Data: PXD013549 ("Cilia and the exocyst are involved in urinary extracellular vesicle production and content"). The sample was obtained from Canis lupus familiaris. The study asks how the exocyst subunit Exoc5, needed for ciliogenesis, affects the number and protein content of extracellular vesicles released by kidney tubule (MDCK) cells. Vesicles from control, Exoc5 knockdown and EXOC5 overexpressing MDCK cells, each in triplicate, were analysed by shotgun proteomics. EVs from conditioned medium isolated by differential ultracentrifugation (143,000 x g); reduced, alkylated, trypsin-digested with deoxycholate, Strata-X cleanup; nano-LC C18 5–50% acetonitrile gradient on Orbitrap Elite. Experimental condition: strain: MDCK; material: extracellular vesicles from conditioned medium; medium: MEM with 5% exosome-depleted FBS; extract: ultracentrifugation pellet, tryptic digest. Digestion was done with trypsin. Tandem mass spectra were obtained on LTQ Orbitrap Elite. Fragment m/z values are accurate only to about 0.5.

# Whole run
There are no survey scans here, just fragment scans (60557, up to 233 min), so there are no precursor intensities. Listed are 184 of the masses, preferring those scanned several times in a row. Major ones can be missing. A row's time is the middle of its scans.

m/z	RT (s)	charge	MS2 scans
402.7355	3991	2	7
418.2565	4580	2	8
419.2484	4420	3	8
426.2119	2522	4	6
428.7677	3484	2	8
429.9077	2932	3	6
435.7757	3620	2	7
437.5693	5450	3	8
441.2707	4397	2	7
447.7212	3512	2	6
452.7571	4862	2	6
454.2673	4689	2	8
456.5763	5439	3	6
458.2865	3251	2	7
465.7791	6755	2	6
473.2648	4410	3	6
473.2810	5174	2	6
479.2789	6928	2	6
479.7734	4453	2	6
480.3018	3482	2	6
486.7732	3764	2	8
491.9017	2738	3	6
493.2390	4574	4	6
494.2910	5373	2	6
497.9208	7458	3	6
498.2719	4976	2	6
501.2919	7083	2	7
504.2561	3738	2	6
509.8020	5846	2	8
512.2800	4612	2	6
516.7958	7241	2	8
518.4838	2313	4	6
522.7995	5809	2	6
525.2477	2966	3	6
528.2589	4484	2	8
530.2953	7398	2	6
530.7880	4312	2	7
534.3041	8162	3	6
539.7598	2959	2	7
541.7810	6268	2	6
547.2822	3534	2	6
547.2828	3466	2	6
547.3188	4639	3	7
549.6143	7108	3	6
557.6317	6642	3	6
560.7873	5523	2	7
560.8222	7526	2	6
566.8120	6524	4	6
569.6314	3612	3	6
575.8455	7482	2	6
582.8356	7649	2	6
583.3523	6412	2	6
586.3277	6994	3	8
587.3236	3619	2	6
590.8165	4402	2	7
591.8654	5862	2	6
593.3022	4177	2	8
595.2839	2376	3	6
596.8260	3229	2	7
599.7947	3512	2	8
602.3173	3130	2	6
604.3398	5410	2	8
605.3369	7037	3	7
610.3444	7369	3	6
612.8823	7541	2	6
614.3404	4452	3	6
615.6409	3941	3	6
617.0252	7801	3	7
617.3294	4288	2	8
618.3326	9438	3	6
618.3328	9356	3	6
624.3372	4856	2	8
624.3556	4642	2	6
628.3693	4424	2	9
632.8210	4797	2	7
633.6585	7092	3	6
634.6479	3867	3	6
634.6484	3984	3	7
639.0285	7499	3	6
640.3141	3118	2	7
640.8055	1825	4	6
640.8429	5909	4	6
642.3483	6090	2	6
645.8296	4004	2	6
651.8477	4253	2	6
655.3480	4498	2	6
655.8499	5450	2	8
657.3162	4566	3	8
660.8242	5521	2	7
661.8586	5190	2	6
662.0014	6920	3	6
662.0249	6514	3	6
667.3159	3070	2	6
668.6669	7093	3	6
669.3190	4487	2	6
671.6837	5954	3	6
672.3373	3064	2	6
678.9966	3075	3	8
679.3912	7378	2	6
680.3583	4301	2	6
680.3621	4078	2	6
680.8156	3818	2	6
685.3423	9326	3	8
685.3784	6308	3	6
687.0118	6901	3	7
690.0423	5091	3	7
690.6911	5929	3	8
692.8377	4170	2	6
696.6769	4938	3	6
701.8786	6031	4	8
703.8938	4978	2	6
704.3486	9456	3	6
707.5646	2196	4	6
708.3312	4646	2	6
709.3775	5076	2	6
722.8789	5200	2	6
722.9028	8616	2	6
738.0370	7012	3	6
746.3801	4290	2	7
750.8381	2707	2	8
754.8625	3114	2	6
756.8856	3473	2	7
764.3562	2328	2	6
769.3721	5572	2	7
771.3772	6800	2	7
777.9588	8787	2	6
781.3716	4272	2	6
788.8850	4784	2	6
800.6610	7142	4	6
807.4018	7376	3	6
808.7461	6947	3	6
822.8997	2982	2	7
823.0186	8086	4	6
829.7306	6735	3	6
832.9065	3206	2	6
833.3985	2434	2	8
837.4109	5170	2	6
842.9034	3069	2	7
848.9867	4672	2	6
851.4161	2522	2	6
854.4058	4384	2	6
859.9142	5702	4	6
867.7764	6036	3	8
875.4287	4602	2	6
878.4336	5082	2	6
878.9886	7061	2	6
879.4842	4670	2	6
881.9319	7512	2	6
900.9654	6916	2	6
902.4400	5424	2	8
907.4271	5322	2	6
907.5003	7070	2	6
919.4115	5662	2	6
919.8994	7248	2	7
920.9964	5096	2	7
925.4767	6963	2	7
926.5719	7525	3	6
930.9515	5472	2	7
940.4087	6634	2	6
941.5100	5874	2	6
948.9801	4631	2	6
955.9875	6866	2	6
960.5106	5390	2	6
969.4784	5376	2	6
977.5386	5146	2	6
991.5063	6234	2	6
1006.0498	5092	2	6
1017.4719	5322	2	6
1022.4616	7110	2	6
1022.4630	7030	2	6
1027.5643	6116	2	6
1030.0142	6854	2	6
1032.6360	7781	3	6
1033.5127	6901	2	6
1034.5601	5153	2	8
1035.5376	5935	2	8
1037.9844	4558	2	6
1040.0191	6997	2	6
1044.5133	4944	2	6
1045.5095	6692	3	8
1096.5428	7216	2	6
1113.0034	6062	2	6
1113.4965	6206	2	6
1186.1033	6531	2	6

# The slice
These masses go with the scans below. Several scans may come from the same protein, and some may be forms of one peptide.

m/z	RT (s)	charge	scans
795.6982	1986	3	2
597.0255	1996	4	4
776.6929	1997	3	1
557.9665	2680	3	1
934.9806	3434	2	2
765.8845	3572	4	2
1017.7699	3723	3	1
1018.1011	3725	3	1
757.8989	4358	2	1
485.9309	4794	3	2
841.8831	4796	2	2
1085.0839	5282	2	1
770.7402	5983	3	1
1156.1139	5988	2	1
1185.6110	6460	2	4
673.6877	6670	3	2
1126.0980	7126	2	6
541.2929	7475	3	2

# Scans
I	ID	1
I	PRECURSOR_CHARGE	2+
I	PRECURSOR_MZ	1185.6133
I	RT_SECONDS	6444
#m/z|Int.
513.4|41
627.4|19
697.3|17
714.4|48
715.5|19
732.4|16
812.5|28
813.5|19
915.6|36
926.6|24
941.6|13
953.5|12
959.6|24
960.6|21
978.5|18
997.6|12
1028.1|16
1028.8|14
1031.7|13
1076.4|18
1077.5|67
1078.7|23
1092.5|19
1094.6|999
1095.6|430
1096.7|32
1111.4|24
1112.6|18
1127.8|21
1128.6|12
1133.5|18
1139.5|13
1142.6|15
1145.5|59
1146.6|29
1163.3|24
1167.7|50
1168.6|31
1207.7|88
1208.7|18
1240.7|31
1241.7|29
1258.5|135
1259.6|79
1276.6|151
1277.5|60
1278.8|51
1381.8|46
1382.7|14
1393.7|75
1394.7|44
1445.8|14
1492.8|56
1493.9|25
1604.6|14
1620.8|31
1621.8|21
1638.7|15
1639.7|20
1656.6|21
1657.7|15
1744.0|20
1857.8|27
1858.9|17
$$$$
Peptide: TETITGFQVDAIPANGQNPIQR (0.99)
Fragment assignments: 513.4 y4, 812.5 y7, 926.6 y8, 1094.6 y10, 1207.7 y11, 1278.8 y12, 1393.7 y13, 1492.8 y14, 1620.8 y15, 1276.6 b12, 1857.8 b18, 1077.5 y10-NH3, 959.6 b9-H2O, 1145.5 b11-H2O, 1258.5 b12-H2O, 813.5 y7 13C, 1078.7 y10-NH3 13C, 1095.6 y10 13C, 1208.7 y11 13C, 1277.5 b12 13C, 1394.7 y13 13C, 1493.9 y14 13C, 1621.8 y15 13C, 1858.9 b18 13C

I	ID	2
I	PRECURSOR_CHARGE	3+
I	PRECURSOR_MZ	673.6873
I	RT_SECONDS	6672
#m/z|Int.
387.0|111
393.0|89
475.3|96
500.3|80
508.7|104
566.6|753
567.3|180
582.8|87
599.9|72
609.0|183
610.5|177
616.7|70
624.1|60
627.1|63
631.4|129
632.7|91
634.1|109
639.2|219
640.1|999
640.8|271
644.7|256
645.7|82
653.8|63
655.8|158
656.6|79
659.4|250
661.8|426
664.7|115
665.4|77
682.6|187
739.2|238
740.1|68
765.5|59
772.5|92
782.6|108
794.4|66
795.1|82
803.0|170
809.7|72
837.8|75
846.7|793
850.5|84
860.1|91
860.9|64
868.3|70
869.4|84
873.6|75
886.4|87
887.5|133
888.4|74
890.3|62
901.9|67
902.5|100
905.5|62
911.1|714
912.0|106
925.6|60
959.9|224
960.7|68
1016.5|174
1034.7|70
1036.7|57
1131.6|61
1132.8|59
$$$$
Peptide: TPESQLFSIEDIQEVRK (0.99)
Fragment assignments: 659.4 y5, 772.5 y6, 387.0 y6 2+, 887.5 y7, 1016.5 y8, 508.7 y8 2+, 609.0 y10 2+, 682.6 y11 2+, 739.2 y12 2+, 803.0 y13 2+, 846.7 y14 2+, 911.1 y15 2+, 640.1 y16 3+, 890.3 b8, 566.6 b10 2+, 599.9 y10-H2O 2+, 888.4 y7 13C

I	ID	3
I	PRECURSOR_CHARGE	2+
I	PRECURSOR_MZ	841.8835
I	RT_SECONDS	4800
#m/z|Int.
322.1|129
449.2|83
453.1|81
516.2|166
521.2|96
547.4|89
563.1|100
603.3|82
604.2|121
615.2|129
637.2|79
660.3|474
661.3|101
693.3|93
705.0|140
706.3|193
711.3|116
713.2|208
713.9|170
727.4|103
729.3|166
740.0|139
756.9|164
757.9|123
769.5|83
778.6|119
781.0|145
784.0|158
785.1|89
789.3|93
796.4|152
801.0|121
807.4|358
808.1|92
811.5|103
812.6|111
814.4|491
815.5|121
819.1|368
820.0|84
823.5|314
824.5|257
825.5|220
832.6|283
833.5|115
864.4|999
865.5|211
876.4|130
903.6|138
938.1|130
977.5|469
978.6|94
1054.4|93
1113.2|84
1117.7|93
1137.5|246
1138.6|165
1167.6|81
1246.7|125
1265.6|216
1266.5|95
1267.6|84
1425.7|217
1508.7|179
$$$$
Peptide: (cam)-LSC(cam)QC(cam)LGFGSGHFR (0.75)
Fragment assignments: 322.1 y2, 516.2 y4, 603.3 y5, 660.3 y6, 807.4 y7, 864.4 y8, 977.5 y9, 1137.5 y10, 1265.6 y11, 1425.7 y12, 756.9 y13 2+, 706.3 b5, 819.1 b6, 876.4 b7, 1508.7 b13, 661.3 y6 13C, 820.0 b6 13C, 865.5 y8 13C, 978.6 y9 13C, 1138.6 y10 13C, 1266.5 y11 13C

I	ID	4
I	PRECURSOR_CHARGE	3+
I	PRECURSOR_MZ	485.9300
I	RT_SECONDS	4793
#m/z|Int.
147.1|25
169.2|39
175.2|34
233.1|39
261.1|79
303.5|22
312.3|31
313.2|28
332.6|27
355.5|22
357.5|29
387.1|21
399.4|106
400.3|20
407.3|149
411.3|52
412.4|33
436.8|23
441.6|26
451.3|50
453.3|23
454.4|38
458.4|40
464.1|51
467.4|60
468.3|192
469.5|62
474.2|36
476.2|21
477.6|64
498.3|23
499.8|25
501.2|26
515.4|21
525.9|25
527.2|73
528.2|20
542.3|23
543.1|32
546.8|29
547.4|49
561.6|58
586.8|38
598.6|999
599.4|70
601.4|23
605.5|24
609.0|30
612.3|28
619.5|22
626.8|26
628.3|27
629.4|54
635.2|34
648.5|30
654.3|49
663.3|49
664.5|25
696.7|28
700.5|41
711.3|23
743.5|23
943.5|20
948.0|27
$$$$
Peptide: (cam)-QGQSGLLGPRSGGGK (0.30)
Fragment assignments: 147.1 y1, 458.4 b4, 515.4 b5, 628.3 b6, 598.6 b12 2+

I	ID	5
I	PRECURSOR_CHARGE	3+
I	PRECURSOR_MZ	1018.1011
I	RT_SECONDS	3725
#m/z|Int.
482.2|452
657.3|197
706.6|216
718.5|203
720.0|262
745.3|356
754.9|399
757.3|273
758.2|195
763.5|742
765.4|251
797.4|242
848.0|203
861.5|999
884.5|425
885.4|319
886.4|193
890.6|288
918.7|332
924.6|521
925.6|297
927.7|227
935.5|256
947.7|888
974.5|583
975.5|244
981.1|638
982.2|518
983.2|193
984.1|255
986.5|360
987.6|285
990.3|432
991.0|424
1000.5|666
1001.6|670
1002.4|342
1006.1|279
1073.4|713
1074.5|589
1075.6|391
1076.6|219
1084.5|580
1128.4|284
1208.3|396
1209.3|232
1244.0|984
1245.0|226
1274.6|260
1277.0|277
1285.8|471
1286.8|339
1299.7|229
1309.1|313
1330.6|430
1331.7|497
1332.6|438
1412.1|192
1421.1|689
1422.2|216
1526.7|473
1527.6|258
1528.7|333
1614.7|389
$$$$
Peptide: LVSHEAC(cam)SPC(cam)HC(cam)SPVGSLSTQC(cam)DSYGR isolated at M+1 (0.40) or LVSHEAC(cam)SPC(cam)HC(cam)SPVGSLSTQ(deam)C(cam)DSYGR (0.35)
The 1 Da shift has two readings: isotope or deamidation.
Fragment assignments for the first candidate: 482.2 y4, 757.3 y6, 885.4 y7, 986.5 y8, 1073.4 y9, 1330.6 y12, 1526.7 y14, 1128.4 y20 2+, 1208.3 y21 2+, 797.4 b7, 884.5 b8, 720.0 b12 2+, 763.5 b13 2+, 861.5 b15 2+, 990.3 b18 2+, 1285.8 b23 2+, 706.6 y13-H2O 2+, 1277.0 b23-NH3 2+ or b23-H2O 2+, 886.4 y7 13C, 987.6 y8 13C, 1074.5 y9 13C, 1527.6 y14 13C

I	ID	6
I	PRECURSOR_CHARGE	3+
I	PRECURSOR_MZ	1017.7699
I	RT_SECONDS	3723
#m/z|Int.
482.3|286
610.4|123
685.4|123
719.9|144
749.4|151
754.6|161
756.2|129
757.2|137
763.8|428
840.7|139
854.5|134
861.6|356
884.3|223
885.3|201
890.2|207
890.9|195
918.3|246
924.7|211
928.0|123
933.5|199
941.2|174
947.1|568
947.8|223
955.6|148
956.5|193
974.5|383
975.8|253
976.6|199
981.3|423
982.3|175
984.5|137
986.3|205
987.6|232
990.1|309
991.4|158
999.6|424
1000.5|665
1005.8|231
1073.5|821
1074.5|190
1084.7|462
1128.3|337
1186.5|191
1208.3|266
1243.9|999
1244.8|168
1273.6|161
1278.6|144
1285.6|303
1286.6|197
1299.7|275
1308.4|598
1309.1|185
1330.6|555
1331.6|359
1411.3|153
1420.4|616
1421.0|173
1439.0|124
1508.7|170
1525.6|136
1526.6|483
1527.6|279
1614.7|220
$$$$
Peptide: LVSHEAC(cam)SPC(cam)HC(cam)SPVGSLSTQC(cam)DSYGR (0.99)
Fragment assignments: 482.3 y4, 757.2 y6, 986.3 y8, 1073.5 y9, 1186.5 y10, 1273.6 y11, 1330.6 y12, 1526.6 y14, 1084.7 y19 2+, 1128.3 y20 2+, 1208.3 y21 2+, 1243.9 y22 2+, 1308.4 y23 2+, 918.3 y24 3+, 1420.4 y25 2+, 884.3 b8, 1278.6 b11, 719.9 b12 2+, 1525.6 b13, 861.6 b15 2+, 890.2 b16 2+, 933.5 b17 2+, 990.1 b18 2+, 1285.6 b23 2+, 1439.0 b26 2+, 763.8 y14 2+ or b13 2+, 947.1 y25 3+ or y17-H2O 2+, 981.3 b9 or b18-H2O 2+, 1074.5 y9 13C, 1331.6 y12 13C, 1527.6 y14 13C

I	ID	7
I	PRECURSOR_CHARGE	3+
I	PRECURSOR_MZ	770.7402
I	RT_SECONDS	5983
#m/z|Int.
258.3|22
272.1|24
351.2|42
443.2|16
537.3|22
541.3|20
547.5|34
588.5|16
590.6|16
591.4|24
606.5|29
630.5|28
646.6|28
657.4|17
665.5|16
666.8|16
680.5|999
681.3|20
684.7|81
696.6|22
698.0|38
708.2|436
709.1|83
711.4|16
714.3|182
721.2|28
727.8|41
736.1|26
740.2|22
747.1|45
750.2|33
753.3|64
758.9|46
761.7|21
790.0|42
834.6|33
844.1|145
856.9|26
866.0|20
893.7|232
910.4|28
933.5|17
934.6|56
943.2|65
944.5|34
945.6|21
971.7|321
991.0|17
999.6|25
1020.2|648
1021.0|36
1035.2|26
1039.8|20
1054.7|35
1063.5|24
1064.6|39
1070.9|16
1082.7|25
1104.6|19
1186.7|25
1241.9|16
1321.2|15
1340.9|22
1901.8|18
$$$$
Peptide: GLTPGVVYEGQLISVQHYGHR (0.90)
Fragment assignments: 698.0 y12 2+, 844.1 y14 2+, 893.7 y15 2+, 943.2 y16 2+, 1020.2 y18 2+, 680.5 y18 3+, 714.3 y19 3+, 272.1 b3, 708.2 b14 2+, 606.5 b7-H2O, 971.7 y17 2+ or b18 2+

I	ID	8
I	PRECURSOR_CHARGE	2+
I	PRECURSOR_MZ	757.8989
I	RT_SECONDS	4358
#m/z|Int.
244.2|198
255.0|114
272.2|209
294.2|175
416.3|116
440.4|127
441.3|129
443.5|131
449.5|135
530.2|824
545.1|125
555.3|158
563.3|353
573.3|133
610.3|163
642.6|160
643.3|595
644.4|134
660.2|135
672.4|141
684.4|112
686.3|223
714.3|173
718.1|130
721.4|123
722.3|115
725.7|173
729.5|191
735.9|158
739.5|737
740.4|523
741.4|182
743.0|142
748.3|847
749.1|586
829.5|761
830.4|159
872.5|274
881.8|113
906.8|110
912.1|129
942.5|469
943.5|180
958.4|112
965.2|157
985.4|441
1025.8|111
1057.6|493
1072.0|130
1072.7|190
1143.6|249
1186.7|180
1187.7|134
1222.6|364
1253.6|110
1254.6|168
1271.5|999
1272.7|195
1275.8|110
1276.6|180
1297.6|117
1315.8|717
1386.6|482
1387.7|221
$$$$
Peptide: KAEEDLWISAQPK (0.99)
Fragment assignments: 244.2 y2, 530.2 y5, 643.3 y6, 829.5 y7, 942.5 y8, 1057.6 y9, 1186.7 y10, 1315.8 y11, 1386.6 y12, 573.3 b5, 686.3 b6, 872.5 b7, 985.4 b8, 1072.7 b9, 1143.6 b10, 1271.5 b11, 1297.6 y11-H2O, 440.4 b4-H2O, 441.3 b4-NH3, 555.3 b5-H2O, 1253.6 b11-H2O, 1254.6 b11-NH3, 644.4 y6 13C, 830.4 y7 13C, 943.5 y8 13C, 1187.7 y10 13C, 1272.7 b11 13C, 1387.7 y12 13C

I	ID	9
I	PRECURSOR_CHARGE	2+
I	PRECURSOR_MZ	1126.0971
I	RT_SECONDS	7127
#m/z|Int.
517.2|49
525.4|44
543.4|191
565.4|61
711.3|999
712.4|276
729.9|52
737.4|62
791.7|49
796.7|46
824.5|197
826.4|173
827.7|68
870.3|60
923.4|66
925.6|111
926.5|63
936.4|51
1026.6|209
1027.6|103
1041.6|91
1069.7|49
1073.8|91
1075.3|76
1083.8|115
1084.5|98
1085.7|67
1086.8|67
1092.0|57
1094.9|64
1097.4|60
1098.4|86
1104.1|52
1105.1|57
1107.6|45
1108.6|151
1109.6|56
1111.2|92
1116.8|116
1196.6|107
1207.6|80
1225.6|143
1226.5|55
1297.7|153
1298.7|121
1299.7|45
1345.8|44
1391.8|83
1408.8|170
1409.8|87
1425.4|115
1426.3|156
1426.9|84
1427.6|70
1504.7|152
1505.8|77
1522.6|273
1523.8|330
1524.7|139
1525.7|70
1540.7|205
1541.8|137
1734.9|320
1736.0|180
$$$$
Peptide: N(deam)GESQPLVQTAVTTIPAPADLK (0.90)
Fragment assignments: 543.4 y5, 711.3 y7, 824.5 y8, 925.6 y9, 1026.6 y10, 1196.6 y12, 1297.7 y13, 1734.9 y17, 517.2 b5, 826.4 b8, 1225.6 b12, 1427.6 b14, 1540.7 b15, 1107.6 y11-H2O, 1408.8 y14-NH3, 936.4 b9-H2O, 1207.6 b12-H2O, 1522.6 b15-H2O, 1523.8 b15-NH3, 1116.8 precursor-H2O 2+, 712.4 y7 13C, 1027.6 y10 13C, 1226.5 b12 13C, 1298.7 y13 13C, 1409.8 y14-NH3 13C, 1524.7 b15-NH3 13C, 1541.8 b15 13C, 1736.0 y17 13C

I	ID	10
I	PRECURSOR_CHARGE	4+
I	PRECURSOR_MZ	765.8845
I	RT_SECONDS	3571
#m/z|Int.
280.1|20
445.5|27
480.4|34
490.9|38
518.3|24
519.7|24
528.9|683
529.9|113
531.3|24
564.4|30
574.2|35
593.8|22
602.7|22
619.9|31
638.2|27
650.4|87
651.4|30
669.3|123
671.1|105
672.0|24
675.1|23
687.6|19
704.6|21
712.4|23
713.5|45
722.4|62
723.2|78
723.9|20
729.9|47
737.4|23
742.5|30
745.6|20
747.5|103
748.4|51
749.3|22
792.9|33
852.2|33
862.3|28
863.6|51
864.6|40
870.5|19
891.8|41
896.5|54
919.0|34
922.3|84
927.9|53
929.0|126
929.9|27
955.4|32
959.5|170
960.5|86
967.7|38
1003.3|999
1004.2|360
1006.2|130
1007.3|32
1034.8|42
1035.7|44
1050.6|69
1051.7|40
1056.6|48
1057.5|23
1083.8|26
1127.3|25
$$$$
Peptide: AAHPGPGPGPGPGPGPGPRPGPAAPPDGGDETLR (0.99)
Fragment assignments: 518.3 y4, 747.5 y7, 959.5 y9, 1056.6 y10, 528.9 y10 2+, 852.2 y17 2+, 929.0 y19 2+, 1006.2 y21 2+, 280.1 b3, 531.3 b6, 742.5 b9, 896.5 b11, 1050.6 b13, 1003.3 b24 2+, 669.3 b24 3+, 671.1 b17-H2O 2+ or y21 3+, 748.4 y7 13C, 960.5 y9 13C, 1057.5 y10 13C

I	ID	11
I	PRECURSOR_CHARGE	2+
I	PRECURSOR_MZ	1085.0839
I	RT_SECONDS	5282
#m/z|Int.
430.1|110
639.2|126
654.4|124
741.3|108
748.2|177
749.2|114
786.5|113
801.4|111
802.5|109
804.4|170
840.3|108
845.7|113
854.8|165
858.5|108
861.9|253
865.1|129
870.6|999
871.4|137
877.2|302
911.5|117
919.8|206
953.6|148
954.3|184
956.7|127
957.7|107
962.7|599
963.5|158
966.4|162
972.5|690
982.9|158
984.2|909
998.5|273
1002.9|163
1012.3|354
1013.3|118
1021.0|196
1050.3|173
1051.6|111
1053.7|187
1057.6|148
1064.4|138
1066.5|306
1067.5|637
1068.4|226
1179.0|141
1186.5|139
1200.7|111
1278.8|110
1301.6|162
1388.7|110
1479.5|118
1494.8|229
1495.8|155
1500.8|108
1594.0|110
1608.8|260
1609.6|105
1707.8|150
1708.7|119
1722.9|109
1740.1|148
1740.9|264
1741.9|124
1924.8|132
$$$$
Peptide: SDKVPPPRDLQFVEVTDVK (0.99)
Fragment assignments: 1064.4 y9, 1740.1 y15, 870.6 y15 2+, 984.2 y17 2+, 430.1 b4, 877.2 b8, 1608.8 b14, 1707.8 b15, 962.7 b17 2+, 1012.3 b18 2+, 1722.9 y15-NH3, 1609.6 b14 13C, 1708.7 b15 13C

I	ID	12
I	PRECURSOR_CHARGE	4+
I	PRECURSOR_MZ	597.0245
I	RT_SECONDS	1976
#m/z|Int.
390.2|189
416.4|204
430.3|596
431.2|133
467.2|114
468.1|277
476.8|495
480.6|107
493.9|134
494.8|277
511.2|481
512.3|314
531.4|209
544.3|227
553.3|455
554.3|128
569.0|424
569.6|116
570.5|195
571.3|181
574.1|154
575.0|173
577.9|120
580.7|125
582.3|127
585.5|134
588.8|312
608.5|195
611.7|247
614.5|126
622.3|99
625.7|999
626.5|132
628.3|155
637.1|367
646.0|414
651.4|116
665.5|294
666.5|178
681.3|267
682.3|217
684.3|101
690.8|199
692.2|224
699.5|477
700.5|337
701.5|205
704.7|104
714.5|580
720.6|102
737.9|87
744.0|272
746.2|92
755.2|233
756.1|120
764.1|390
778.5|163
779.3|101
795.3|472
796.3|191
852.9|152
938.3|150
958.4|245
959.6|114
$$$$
Peptide: RPGAEPGH(cam)EGSTGHYNQYSQR (0.65)
Fragment assignments: 390.2 y3, 553.3 y4, 681.3 y5, 795.3 y6, 958.4 y7, 699.5 y12 2+, 764.1 y13 2+, 625.7 y16 3+, 511.2 b5, 430.3 b8 2+, 494.8 b9 2+, 646.0 b13 2+, 714.5 b14 2+, 476.8 b14 3+, 852.9 b16 2+, 569.0 b16 3+, 554.3 y4 13C, 796.3 y6 13C

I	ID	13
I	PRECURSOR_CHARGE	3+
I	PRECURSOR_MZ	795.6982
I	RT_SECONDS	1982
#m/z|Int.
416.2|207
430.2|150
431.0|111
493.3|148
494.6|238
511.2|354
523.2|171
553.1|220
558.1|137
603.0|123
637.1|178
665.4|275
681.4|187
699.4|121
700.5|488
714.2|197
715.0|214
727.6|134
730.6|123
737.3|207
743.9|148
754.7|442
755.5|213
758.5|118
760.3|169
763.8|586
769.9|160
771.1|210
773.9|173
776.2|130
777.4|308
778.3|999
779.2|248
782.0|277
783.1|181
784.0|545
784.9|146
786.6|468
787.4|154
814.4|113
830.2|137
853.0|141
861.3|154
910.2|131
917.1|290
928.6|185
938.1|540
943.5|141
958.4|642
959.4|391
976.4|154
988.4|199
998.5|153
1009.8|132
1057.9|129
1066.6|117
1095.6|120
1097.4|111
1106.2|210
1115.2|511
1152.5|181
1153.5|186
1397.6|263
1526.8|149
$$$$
Peptide: RPGAEPGH(cam)EGSTGHYNQYSQR (0.75)
Fragment assignments: 681.4 y5, 958.4 y7, 1152.5 y9, 1397.6 y12, 699.4 y12 2+, 763.8 y13 2+, 861.3 y14 2+, 938.1 y16 2+, 1066.6 y19 2+, 1115.2 y20 2+, 743.9 y20 3+, 511.2 b5, 665.4 b7, 430.2 b8 2+, 988.4 b9, 494.6 b9 2+, 523.2 b10 2+, 714.2 b14 2+, 853.0 b16 2+, 917.1 b17 2+, 998.5 b18 2+, 493.3 b5-H2O, 1106.2 b20 2+ or y20-H2O 2+, 959.4 y7 13C

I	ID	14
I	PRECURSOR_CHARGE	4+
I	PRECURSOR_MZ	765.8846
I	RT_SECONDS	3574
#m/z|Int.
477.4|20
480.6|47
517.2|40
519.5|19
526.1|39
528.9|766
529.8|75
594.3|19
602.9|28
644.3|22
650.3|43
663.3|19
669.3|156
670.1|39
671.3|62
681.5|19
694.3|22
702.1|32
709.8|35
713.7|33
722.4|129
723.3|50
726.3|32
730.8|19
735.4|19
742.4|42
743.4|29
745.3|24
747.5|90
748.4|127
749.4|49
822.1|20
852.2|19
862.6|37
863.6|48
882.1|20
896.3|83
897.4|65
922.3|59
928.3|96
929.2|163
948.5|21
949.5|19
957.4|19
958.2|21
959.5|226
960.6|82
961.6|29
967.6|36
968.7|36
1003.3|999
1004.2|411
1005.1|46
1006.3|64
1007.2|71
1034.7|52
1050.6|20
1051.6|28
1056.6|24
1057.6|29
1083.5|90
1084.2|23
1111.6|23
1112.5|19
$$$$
Same precursor as scan 10 and at about the same time. Shared peaks include scan 10's b24 2+, b24 3+, y7, y9, y10, y10 2+, y19 2+ and y21 2+.
Peptide: AAHPGPGPGPGPGPGPGPRPGPAAPPDGGDETLR (0.90)
Fragment assignments: 747.5 y7, 959.5 y9, 1056.6 y10, 528.9 y10 2+, 929.2 y19 2+, 1006.3 y21 2+, 1034.7 y22 2+, 1083.5 y23 2+, 1111.6 y24 2+, 742.4 b9, 896.3 b11, 1050.6 b13, 1003.3 b24 2+, 669.3 b24 3+, 1051.6 b25 2+, 960.6 y9 13C

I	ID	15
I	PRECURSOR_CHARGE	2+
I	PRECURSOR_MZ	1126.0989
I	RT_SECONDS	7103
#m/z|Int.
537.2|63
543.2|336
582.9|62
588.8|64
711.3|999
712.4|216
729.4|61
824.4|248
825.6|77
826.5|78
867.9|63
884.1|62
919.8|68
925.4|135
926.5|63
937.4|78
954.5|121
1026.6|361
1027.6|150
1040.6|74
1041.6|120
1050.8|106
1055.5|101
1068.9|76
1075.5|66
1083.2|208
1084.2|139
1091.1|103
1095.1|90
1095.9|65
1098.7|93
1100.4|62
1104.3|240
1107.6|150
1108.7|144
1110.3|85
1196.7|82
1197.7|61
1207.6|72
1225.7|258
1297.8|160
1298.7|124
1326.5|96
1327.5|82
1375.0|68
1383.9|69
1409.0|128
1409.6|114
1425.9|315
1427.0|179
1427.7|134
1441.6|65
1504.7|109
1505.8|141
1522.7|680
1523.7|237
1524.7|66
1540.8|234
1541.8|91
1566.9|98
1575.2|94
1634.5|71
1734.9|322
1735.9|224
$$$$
The same precursor as scan 9 and at about the same time. Shared peaks include scan 9's y5, y7, y8, y9, y10, y12, y13 and y17.
Peptide: N(deam)GESQPLVQTAVTTIPAPADLK (0.85) or NGESQ(deam)PLVQTAVTTIPAPADLK (0.05)
Positional isomers that this scan does not fully resolve.
Fragment assignments for the first candidate: 543.2 y5, 711.3 y7, 824.4 y8, 925.4 y9, 1026.6 y10, 1196.7 y12, 1297.8 y13, 1425.9 y14, 1734.9 y17, 867.9 y17 2+, 1068.9 y21 2+, 826.5 b8, 954.5 b9, 1055.5 b10, 1225.7 b12, 1326.5 b13, 1540.8 b15, 1107.6 y11-H2O, 937.4 b9-NH3, 1207.6 b12-H2O, 1409.6 b14-H2O, 1522.7 b15-H2O, 712.4 y7 13C, 825.6 y8 13C, 1027.6 y10 13C, 1298.7 y13 13C, 1327.5 b13 13C, 1427.0 y14 13C, 1523.7 b15-H2O 13C, 1541.8 b15 13C, 1735.9 y17 13C

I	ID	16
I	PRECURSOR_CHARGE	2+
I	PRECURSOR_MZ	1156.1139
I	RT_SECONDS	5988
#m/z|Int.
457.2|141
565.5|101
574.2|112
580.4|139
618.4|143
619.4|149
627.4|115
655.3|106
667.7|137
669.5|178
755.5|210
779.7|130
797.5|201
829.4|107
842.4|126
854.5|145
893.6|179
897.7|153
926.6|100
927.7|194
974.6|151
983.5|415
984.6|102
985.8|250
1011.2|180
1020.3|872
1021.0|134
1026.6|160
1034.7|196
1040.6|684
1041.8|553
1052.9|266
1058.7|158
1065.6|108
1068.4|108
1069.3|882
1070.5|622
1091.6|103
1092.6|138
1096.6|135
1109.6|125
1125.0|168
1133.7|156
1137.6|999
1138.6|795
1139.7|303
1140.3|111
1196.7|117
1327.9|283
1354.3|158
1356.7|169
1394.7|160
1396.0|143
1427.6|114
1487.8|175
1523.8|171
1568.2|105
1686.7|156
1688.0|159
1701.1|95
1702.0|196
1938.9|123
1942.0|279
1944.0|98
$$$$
Peptide: GLTPGVVYEGQLISVQHYGHR isolated at M+1 (0.99)
Fragment assignments: 797.5 y6, 983.5 y8, 1096.6 y9, 1394.7 y12, 1523.8 y13, 893.6 y15 2+, 1020.3 y18 2+, 1327.9 b13, 1011.2 y18-H2O 2+, 1196.7 b12-H2O, 669.5 y11 2+ or y5, 1942.0 y17 or b18, 984.6 y8 13C

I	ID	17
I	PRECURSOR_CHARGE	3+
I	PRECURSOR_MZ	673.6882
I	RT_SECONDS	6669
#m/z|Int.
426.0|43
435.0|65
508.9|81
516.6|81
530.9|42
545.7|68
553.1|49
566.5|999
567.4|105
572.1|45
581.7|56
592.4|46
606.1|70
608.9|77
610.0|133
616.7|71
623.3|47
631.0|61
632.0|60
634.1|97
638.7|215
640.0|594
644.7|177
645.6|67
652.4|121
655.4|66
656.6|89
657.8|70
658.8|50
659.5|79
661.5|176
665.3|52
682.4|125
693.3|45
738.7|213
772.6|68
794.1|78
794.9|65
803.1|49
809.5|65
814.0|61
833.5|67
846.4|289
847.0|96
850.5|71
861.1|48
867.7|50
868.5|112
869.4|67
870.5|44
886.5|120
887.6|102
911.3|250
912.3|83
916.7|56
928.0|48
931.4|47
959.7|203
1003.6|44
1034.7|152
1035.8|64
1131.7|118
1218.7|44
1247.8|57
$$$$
Same precursor as scan 2 and at about the same time. Shared peaks include scan 2's y6, y8 2+, y10 2+, y11 2+, y13 2+, y14 2+, y15 2+ and y16 3+.
Peptide: TPESQLFSIEDIQEVRK (0.99)
Fragment assignments: 659.5 y5, 772.6 y6, 508.9 y8 2+, 608.9 y10 2+, 682.4 y11 2+, 803.1 y13 2+, 846.4 y14 2+, 911.3 y15 2+, 959.7 y16 2+, 640.0 y16 3+, 656.6 b6, 1003.6 b9, 566.5 b10 2+, 1247.8 b11, 809.5 b14 2+

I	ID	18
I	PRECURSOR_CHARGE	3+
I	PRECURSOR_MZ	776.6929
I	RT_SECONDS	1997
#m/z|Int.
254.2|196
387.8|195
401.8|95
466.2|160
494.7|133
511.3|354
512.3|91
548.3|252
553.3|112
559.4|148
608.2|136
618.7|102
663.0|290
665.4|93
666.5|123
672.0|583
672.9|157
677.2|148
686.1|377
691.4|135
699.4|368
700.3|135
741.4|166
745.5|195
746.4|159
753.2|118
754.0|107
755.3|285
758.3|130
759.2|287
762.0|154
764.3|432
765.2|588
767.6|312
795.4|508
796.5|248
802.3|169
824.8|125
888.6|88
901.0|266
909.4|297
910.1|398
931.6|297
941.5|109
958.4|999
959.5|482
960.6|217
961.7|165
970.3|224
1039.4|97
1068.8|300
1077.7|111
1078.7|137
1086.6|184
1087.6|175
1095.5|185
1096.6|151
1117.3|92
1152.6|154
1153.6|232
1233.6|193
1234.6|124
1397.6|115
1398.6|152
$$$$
Peptide: RPGAEPGHEGSTGHYNQYSQR (0.99)
Fragment assignments: 553.3 y4, 795.4 y6, 958.4 y7, 1095.5 y8, 548.3 y8 2+, 1152.6 y9, 1397.6 y12, 699.4 y12 2+, 909.4 y16 2+, 1086.6 y20 2+, 254.2 b2, 511.3 b5, 665.4 b7, 802.3 b8, 401.8 b8 2+, 931.6 b9, 494.7 b10 2+, 1233.6 b13, 686.1 b14 2+, 767.6 b15 2+, 888.6 b17 2+, 970.3 b18 2+, 941.5 y7-NH3, 608.2 b6 or b13-H2O 2+, 1077.7 b20 2+ or y20-H2O 2+, 512.3 b5 13C, 796.5 y6 13C, 959.5 y7 13C, 1096.6 y8 13C, 1234.6 b13 13C

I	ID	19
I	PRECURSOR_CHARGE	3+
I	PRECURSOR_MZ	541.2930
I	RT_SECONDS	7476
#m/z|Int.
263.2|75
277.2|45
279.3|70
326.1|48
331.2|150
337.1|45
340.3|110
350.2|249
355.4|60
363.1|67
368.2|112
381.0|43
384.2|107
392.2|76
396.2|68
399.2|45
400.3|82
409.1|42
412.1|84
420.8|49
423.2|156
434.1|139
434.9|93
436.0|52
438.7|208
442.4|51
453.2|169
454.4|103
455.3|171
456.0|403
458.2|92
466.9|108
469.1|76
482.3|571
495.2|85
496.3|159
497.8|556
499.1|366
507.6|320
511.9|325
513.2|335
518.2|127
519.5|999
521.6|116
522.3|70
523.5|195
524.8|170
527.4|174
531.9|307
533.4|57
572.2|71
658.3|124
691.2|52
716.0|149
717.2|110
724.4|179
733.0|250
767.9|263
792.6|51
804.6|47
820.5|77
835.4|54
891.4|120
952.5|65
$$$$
Peptide: no confident match

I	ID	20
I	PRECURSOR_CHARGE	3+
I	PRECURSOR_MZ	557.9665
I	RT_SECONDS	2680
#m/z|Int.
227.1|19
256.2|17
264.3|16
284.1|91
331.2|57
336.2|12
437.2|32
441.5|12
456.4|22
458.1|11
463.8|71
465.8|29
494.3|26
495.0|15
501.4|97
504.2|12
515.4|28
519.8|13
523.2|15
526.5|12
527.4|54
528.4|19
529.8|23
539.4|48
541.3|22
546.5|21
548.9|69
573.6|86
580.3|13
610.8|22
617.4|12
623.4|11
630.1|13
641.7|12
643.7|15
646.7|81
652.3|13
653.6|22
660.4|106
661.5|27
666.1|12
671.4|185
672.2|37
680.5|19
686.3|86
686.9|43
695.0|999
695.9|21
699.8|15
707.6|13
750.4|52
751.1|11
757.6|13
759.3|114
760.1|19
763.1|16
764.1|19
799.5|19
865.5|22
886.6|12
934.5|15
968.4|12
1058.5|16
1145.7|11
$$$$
Peptide: GPEPPRPAAGAGSPVPSK (0.99)
Fragment assignments: 331.2 y3, 527.4 y5, 671.4 y7, 646.7 y14 2+, 695.0 y15 2+, 463.8 y15 3+, 759.3 y16 2+, 284.1 b3, 437.2 b9 2+, 465.8 b10 2+, 501.4 b11 2+, 529.8 b12 2+, 573.6 b13 2+, 750.4 y16-H2O 2+, 686.3 y15-H2O 2+ or y15-NH3 2+, 528.4 y5 13C, 672.2 y7 13C

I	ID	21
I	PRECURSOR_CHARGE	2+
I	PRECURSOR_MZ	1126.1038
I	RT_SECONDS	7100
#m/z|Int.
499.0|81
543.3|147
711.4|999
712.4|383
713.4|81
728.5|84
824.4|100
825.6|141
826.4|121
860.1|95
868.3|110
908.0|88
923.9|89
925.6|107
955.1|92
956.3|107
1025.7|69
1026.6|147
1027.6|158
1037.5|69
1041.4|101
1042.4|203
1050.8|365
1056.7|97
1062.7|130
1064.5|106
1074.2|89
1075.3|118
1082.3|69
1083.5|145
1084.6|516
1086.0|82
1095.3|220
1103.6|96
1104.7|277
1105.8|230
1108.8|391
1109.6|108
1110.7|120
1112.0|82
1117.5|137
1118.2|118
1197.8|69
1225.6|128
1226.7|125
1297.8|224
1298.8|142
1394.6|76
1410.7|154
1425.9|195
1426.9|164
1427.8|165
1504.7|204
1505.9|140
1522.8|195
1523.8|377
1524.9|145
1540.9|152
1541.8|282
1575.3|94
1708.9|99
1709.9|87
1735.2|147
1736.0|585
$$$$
The same precursor as scan 15 and at about the same time. Recurring here: scan 15's y7, y8, y9, y10, y13, y14, y17 and y17 2+.
Peptide: N(deam)GESQPLVQTAVTTIPAPADLK (0.80) or NGESQ(deam)PLVQTAVTTIPAPADLK (0.05)
Positional isomers that this scan does not fully resolve.
Fragment assignments for the first candidate: 543.3 y5, 711.4 y7, 824.4 y8, 925.6 y9, 1026.6 y10, 1297.8 y13, 1425.9 y14, 1735.2 y17, 868.3 y17 2+, 1225.6 b12, 1427.8 b14, 1540.9 b15, 1708.9 b17, 1037.5 b10-H2O, 1410.7 b14-NH3, 1522.8 b15-H2O, 1523.8 b15-NH3, 1027.6 a10, 1197.8 a12, 1108.8 y11-NH3 or b11-H2O, 1117.5 precursor-H2O 2+, 712.4 y7 13C, 1226.7 b12 13C, 1298.8 y13 13C, 1426.9 y14 13C, 1709.9 b17 13C

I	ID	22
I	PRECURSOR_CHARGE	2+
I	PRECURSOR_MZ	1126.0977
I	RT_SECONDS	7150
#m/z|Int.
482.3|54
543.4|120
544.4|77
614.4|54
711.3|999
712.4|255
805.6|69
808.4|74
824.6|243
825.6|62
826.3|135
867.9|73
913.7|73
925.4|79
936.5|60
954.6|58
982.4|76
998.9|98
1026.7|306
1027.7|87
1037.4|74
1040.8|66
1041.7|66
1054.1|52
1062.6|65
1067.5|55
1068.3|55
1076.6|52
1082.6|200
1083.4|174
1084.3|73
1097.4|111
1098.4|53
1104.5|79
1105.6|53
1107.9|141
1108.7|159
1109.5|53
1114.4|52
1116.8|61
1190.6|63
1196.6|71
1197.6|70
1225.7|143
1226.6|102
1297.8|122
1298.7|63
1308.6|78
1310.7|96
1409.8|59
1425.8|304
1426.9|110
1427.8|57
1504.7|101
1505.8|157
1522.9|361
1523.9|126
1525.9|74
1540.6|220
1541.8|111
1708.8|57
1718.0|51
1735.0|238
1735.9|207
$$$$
The same precursor as scan 9 and at about the same time. Shared peaks include scan 9's y5, y7, y8, y9, y10, y12, y13 and y17.
Peptide: N(deam)GESQPLVQTAVTTIPAPADLK (0.95)
Fragment assignments: 543.4 y5, 711.3 y7, 824.6 y8, 925.4 y9, 1026.7 y10, 1196.6 y12, 1297.8 y13, 1425.8 y14, 1735.0 y17, 867.9 y17 2+, 826.3 b8, 954.6 b9, 1225.7 b12, 1540.6 b15, 1708.8 b17, 1718.0 y17-NH3, 808.4 b8-H2O, 936.5 b9-H2O, 1037.4 b10-H2O, 1308.6 b13-H2O, 1409.8 b14-H2O, 1522.9 b15-H2O, 1108.7 y11-NH3 or b11-H2O, 712.4 y7 13C, 825.6 y8 13C, 1027.7 y10 13C, 1226.6 b12 13C, 1426.9 y14 13C, 1735.9 y17 13C

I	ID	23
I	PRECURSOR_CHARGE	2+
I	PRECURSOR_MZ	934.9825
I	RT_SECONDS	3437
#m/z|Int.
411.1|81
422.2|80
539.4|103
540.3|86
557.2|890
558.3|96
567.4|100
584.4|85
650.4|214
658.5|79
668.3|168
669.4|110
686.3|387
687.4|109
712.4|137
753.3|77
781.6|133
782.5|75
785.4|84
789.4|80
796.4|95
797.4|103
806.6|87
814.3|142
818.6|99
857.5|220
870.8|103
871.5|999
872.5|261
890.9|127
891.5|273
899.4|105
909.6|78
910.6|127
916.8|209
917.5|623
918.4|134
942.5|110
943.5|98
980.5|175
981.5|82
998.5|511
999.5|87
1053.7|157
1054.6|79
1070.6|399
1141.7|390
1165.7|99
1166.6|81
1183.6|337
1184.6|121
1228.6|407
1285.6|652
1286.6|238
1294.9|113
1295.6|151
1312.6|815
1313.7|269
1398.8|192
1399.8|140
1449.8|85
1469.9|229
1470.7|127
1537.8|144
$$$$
Peptide: TNAIALGSAQAGQEPGAGQK (0.99)
Fragment assignments: 557.2 y6, 686.3 y7, 814.3 y8, 871.5 y9, 942.5 y10, 1070.6 y11, 1141.7 y12, 1228.6 y13, 1285.6 y14, 1398.8 y15, 1469.9 y16, 584.4 b6, 998.5 b11, 1183.6 b13, 1312.6 b14, 1537.8 b17, 539.4 y6-H2O, 668.3 y7-H2O, 796.4 y8-H2O, 797.4 y8-NH3, 567.4 b6-NH3, 781.6 b9-H2O, 909.6 b10-H2O, 910.6 b10-NH3, 980.5 b11-H2O, 1165.7 b13-H2O, 1295.6 b14-NH3, 1449.8 b16-NH3, 558.3 y6 13C, 687.4 y7 13C, 872.5 y9 13C, 999.5 b11 13C, 1184.6 b13 13C, 1286.6 y14 13C, 1313.7 b14 13C, 1399.8 y15 13C, 1470.7 y16 13C

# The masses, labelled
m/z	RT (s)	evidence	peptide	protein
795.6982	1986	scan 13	RPGAEPGH(cam)EGSTGHYNQYSQR (uncertain)	FN1, if the peptide is right
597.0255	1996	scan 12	RPGAEPGH(cam)EGSTGHYNQYSQR (uncertain)	FN1, if the peptide is right
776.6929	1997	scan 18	RPGAEPGHEGSTGHYNQYSQR	FN1
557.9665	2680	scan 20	GPEPPRPAAGAGSPVPSK	CYS1
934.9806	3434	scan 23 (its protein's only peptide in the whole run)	TNAIALGSAQAGQEPGAGQK	RAB25 (rests on one peptide)
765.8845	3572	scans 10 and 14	AAHPGPGPGPGPGPGPGPRPGPAAPPDGGDETLR	CYS1
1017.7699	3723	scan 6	LVSHEAC(cam)SPC(cam)HC(cam)SPVGSLSTQC(cam)DSYGR	LAMC1
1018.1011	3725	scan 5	LVSHEAC(cam)SPC(cam)HC(cam)SPVGSLSTQC(cam)DSYGR isolated at M+1 (only a guess)	LAMC1, if the peptide is right
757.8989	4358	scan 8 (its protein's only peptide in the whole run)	KAEEDLWISAQPK	KIAA0040 (A0A8C0M361) (rests on one peptide)
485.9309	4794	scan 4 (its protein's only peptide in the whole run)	(cam)-QGQSGLLGPRSGGGK (only a guess)	LSR, if the peptide is right (rests on one peptide)
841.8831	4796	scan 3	(cam)-LSC(cam)QC(cam)LGFGSGHFR (uncertain)	FN1, if the peptide is right
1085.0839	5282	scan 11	SDKVPPPRDLQFVEVTDVK	FN1
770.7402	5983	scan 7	GLTPGVVYEGQLISVQHYGHR	FN1
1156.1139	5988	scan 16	GLTPGVVYEGQLISVQHYGHR isolated at M+1	FN1
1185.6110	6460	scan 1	TETITGFQVDAIPANGQNPIQR	FN1
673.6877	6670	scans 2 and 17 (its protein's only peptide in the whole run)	TPESQLFSIEDIQEVRK	PLCD1 (rests on one peptide)
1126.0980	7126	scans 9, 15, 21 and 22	N(deam)GESQPLVQTAVTTIPAPADLK	FN1
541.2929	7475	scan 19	unassigned	-

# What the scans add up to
- Scans 1, 7, 9, 11, 15, 16, 18, 21 and 22: 5 peptides of Fibronectin (FN1, Q28275). These scans cover residues 634-654, 868-886, 1657-1678, 1787-1808 and 2158-2178 of its 2208 residues. Scans 3, 12 and 13 may belong here too.
- Scans 10, 14 and 20: 2 peptides of Cystin 1 (CYS1, A0A8P0PGC7). These scans cover residues 58-91 and 112-129 of its 180 residues.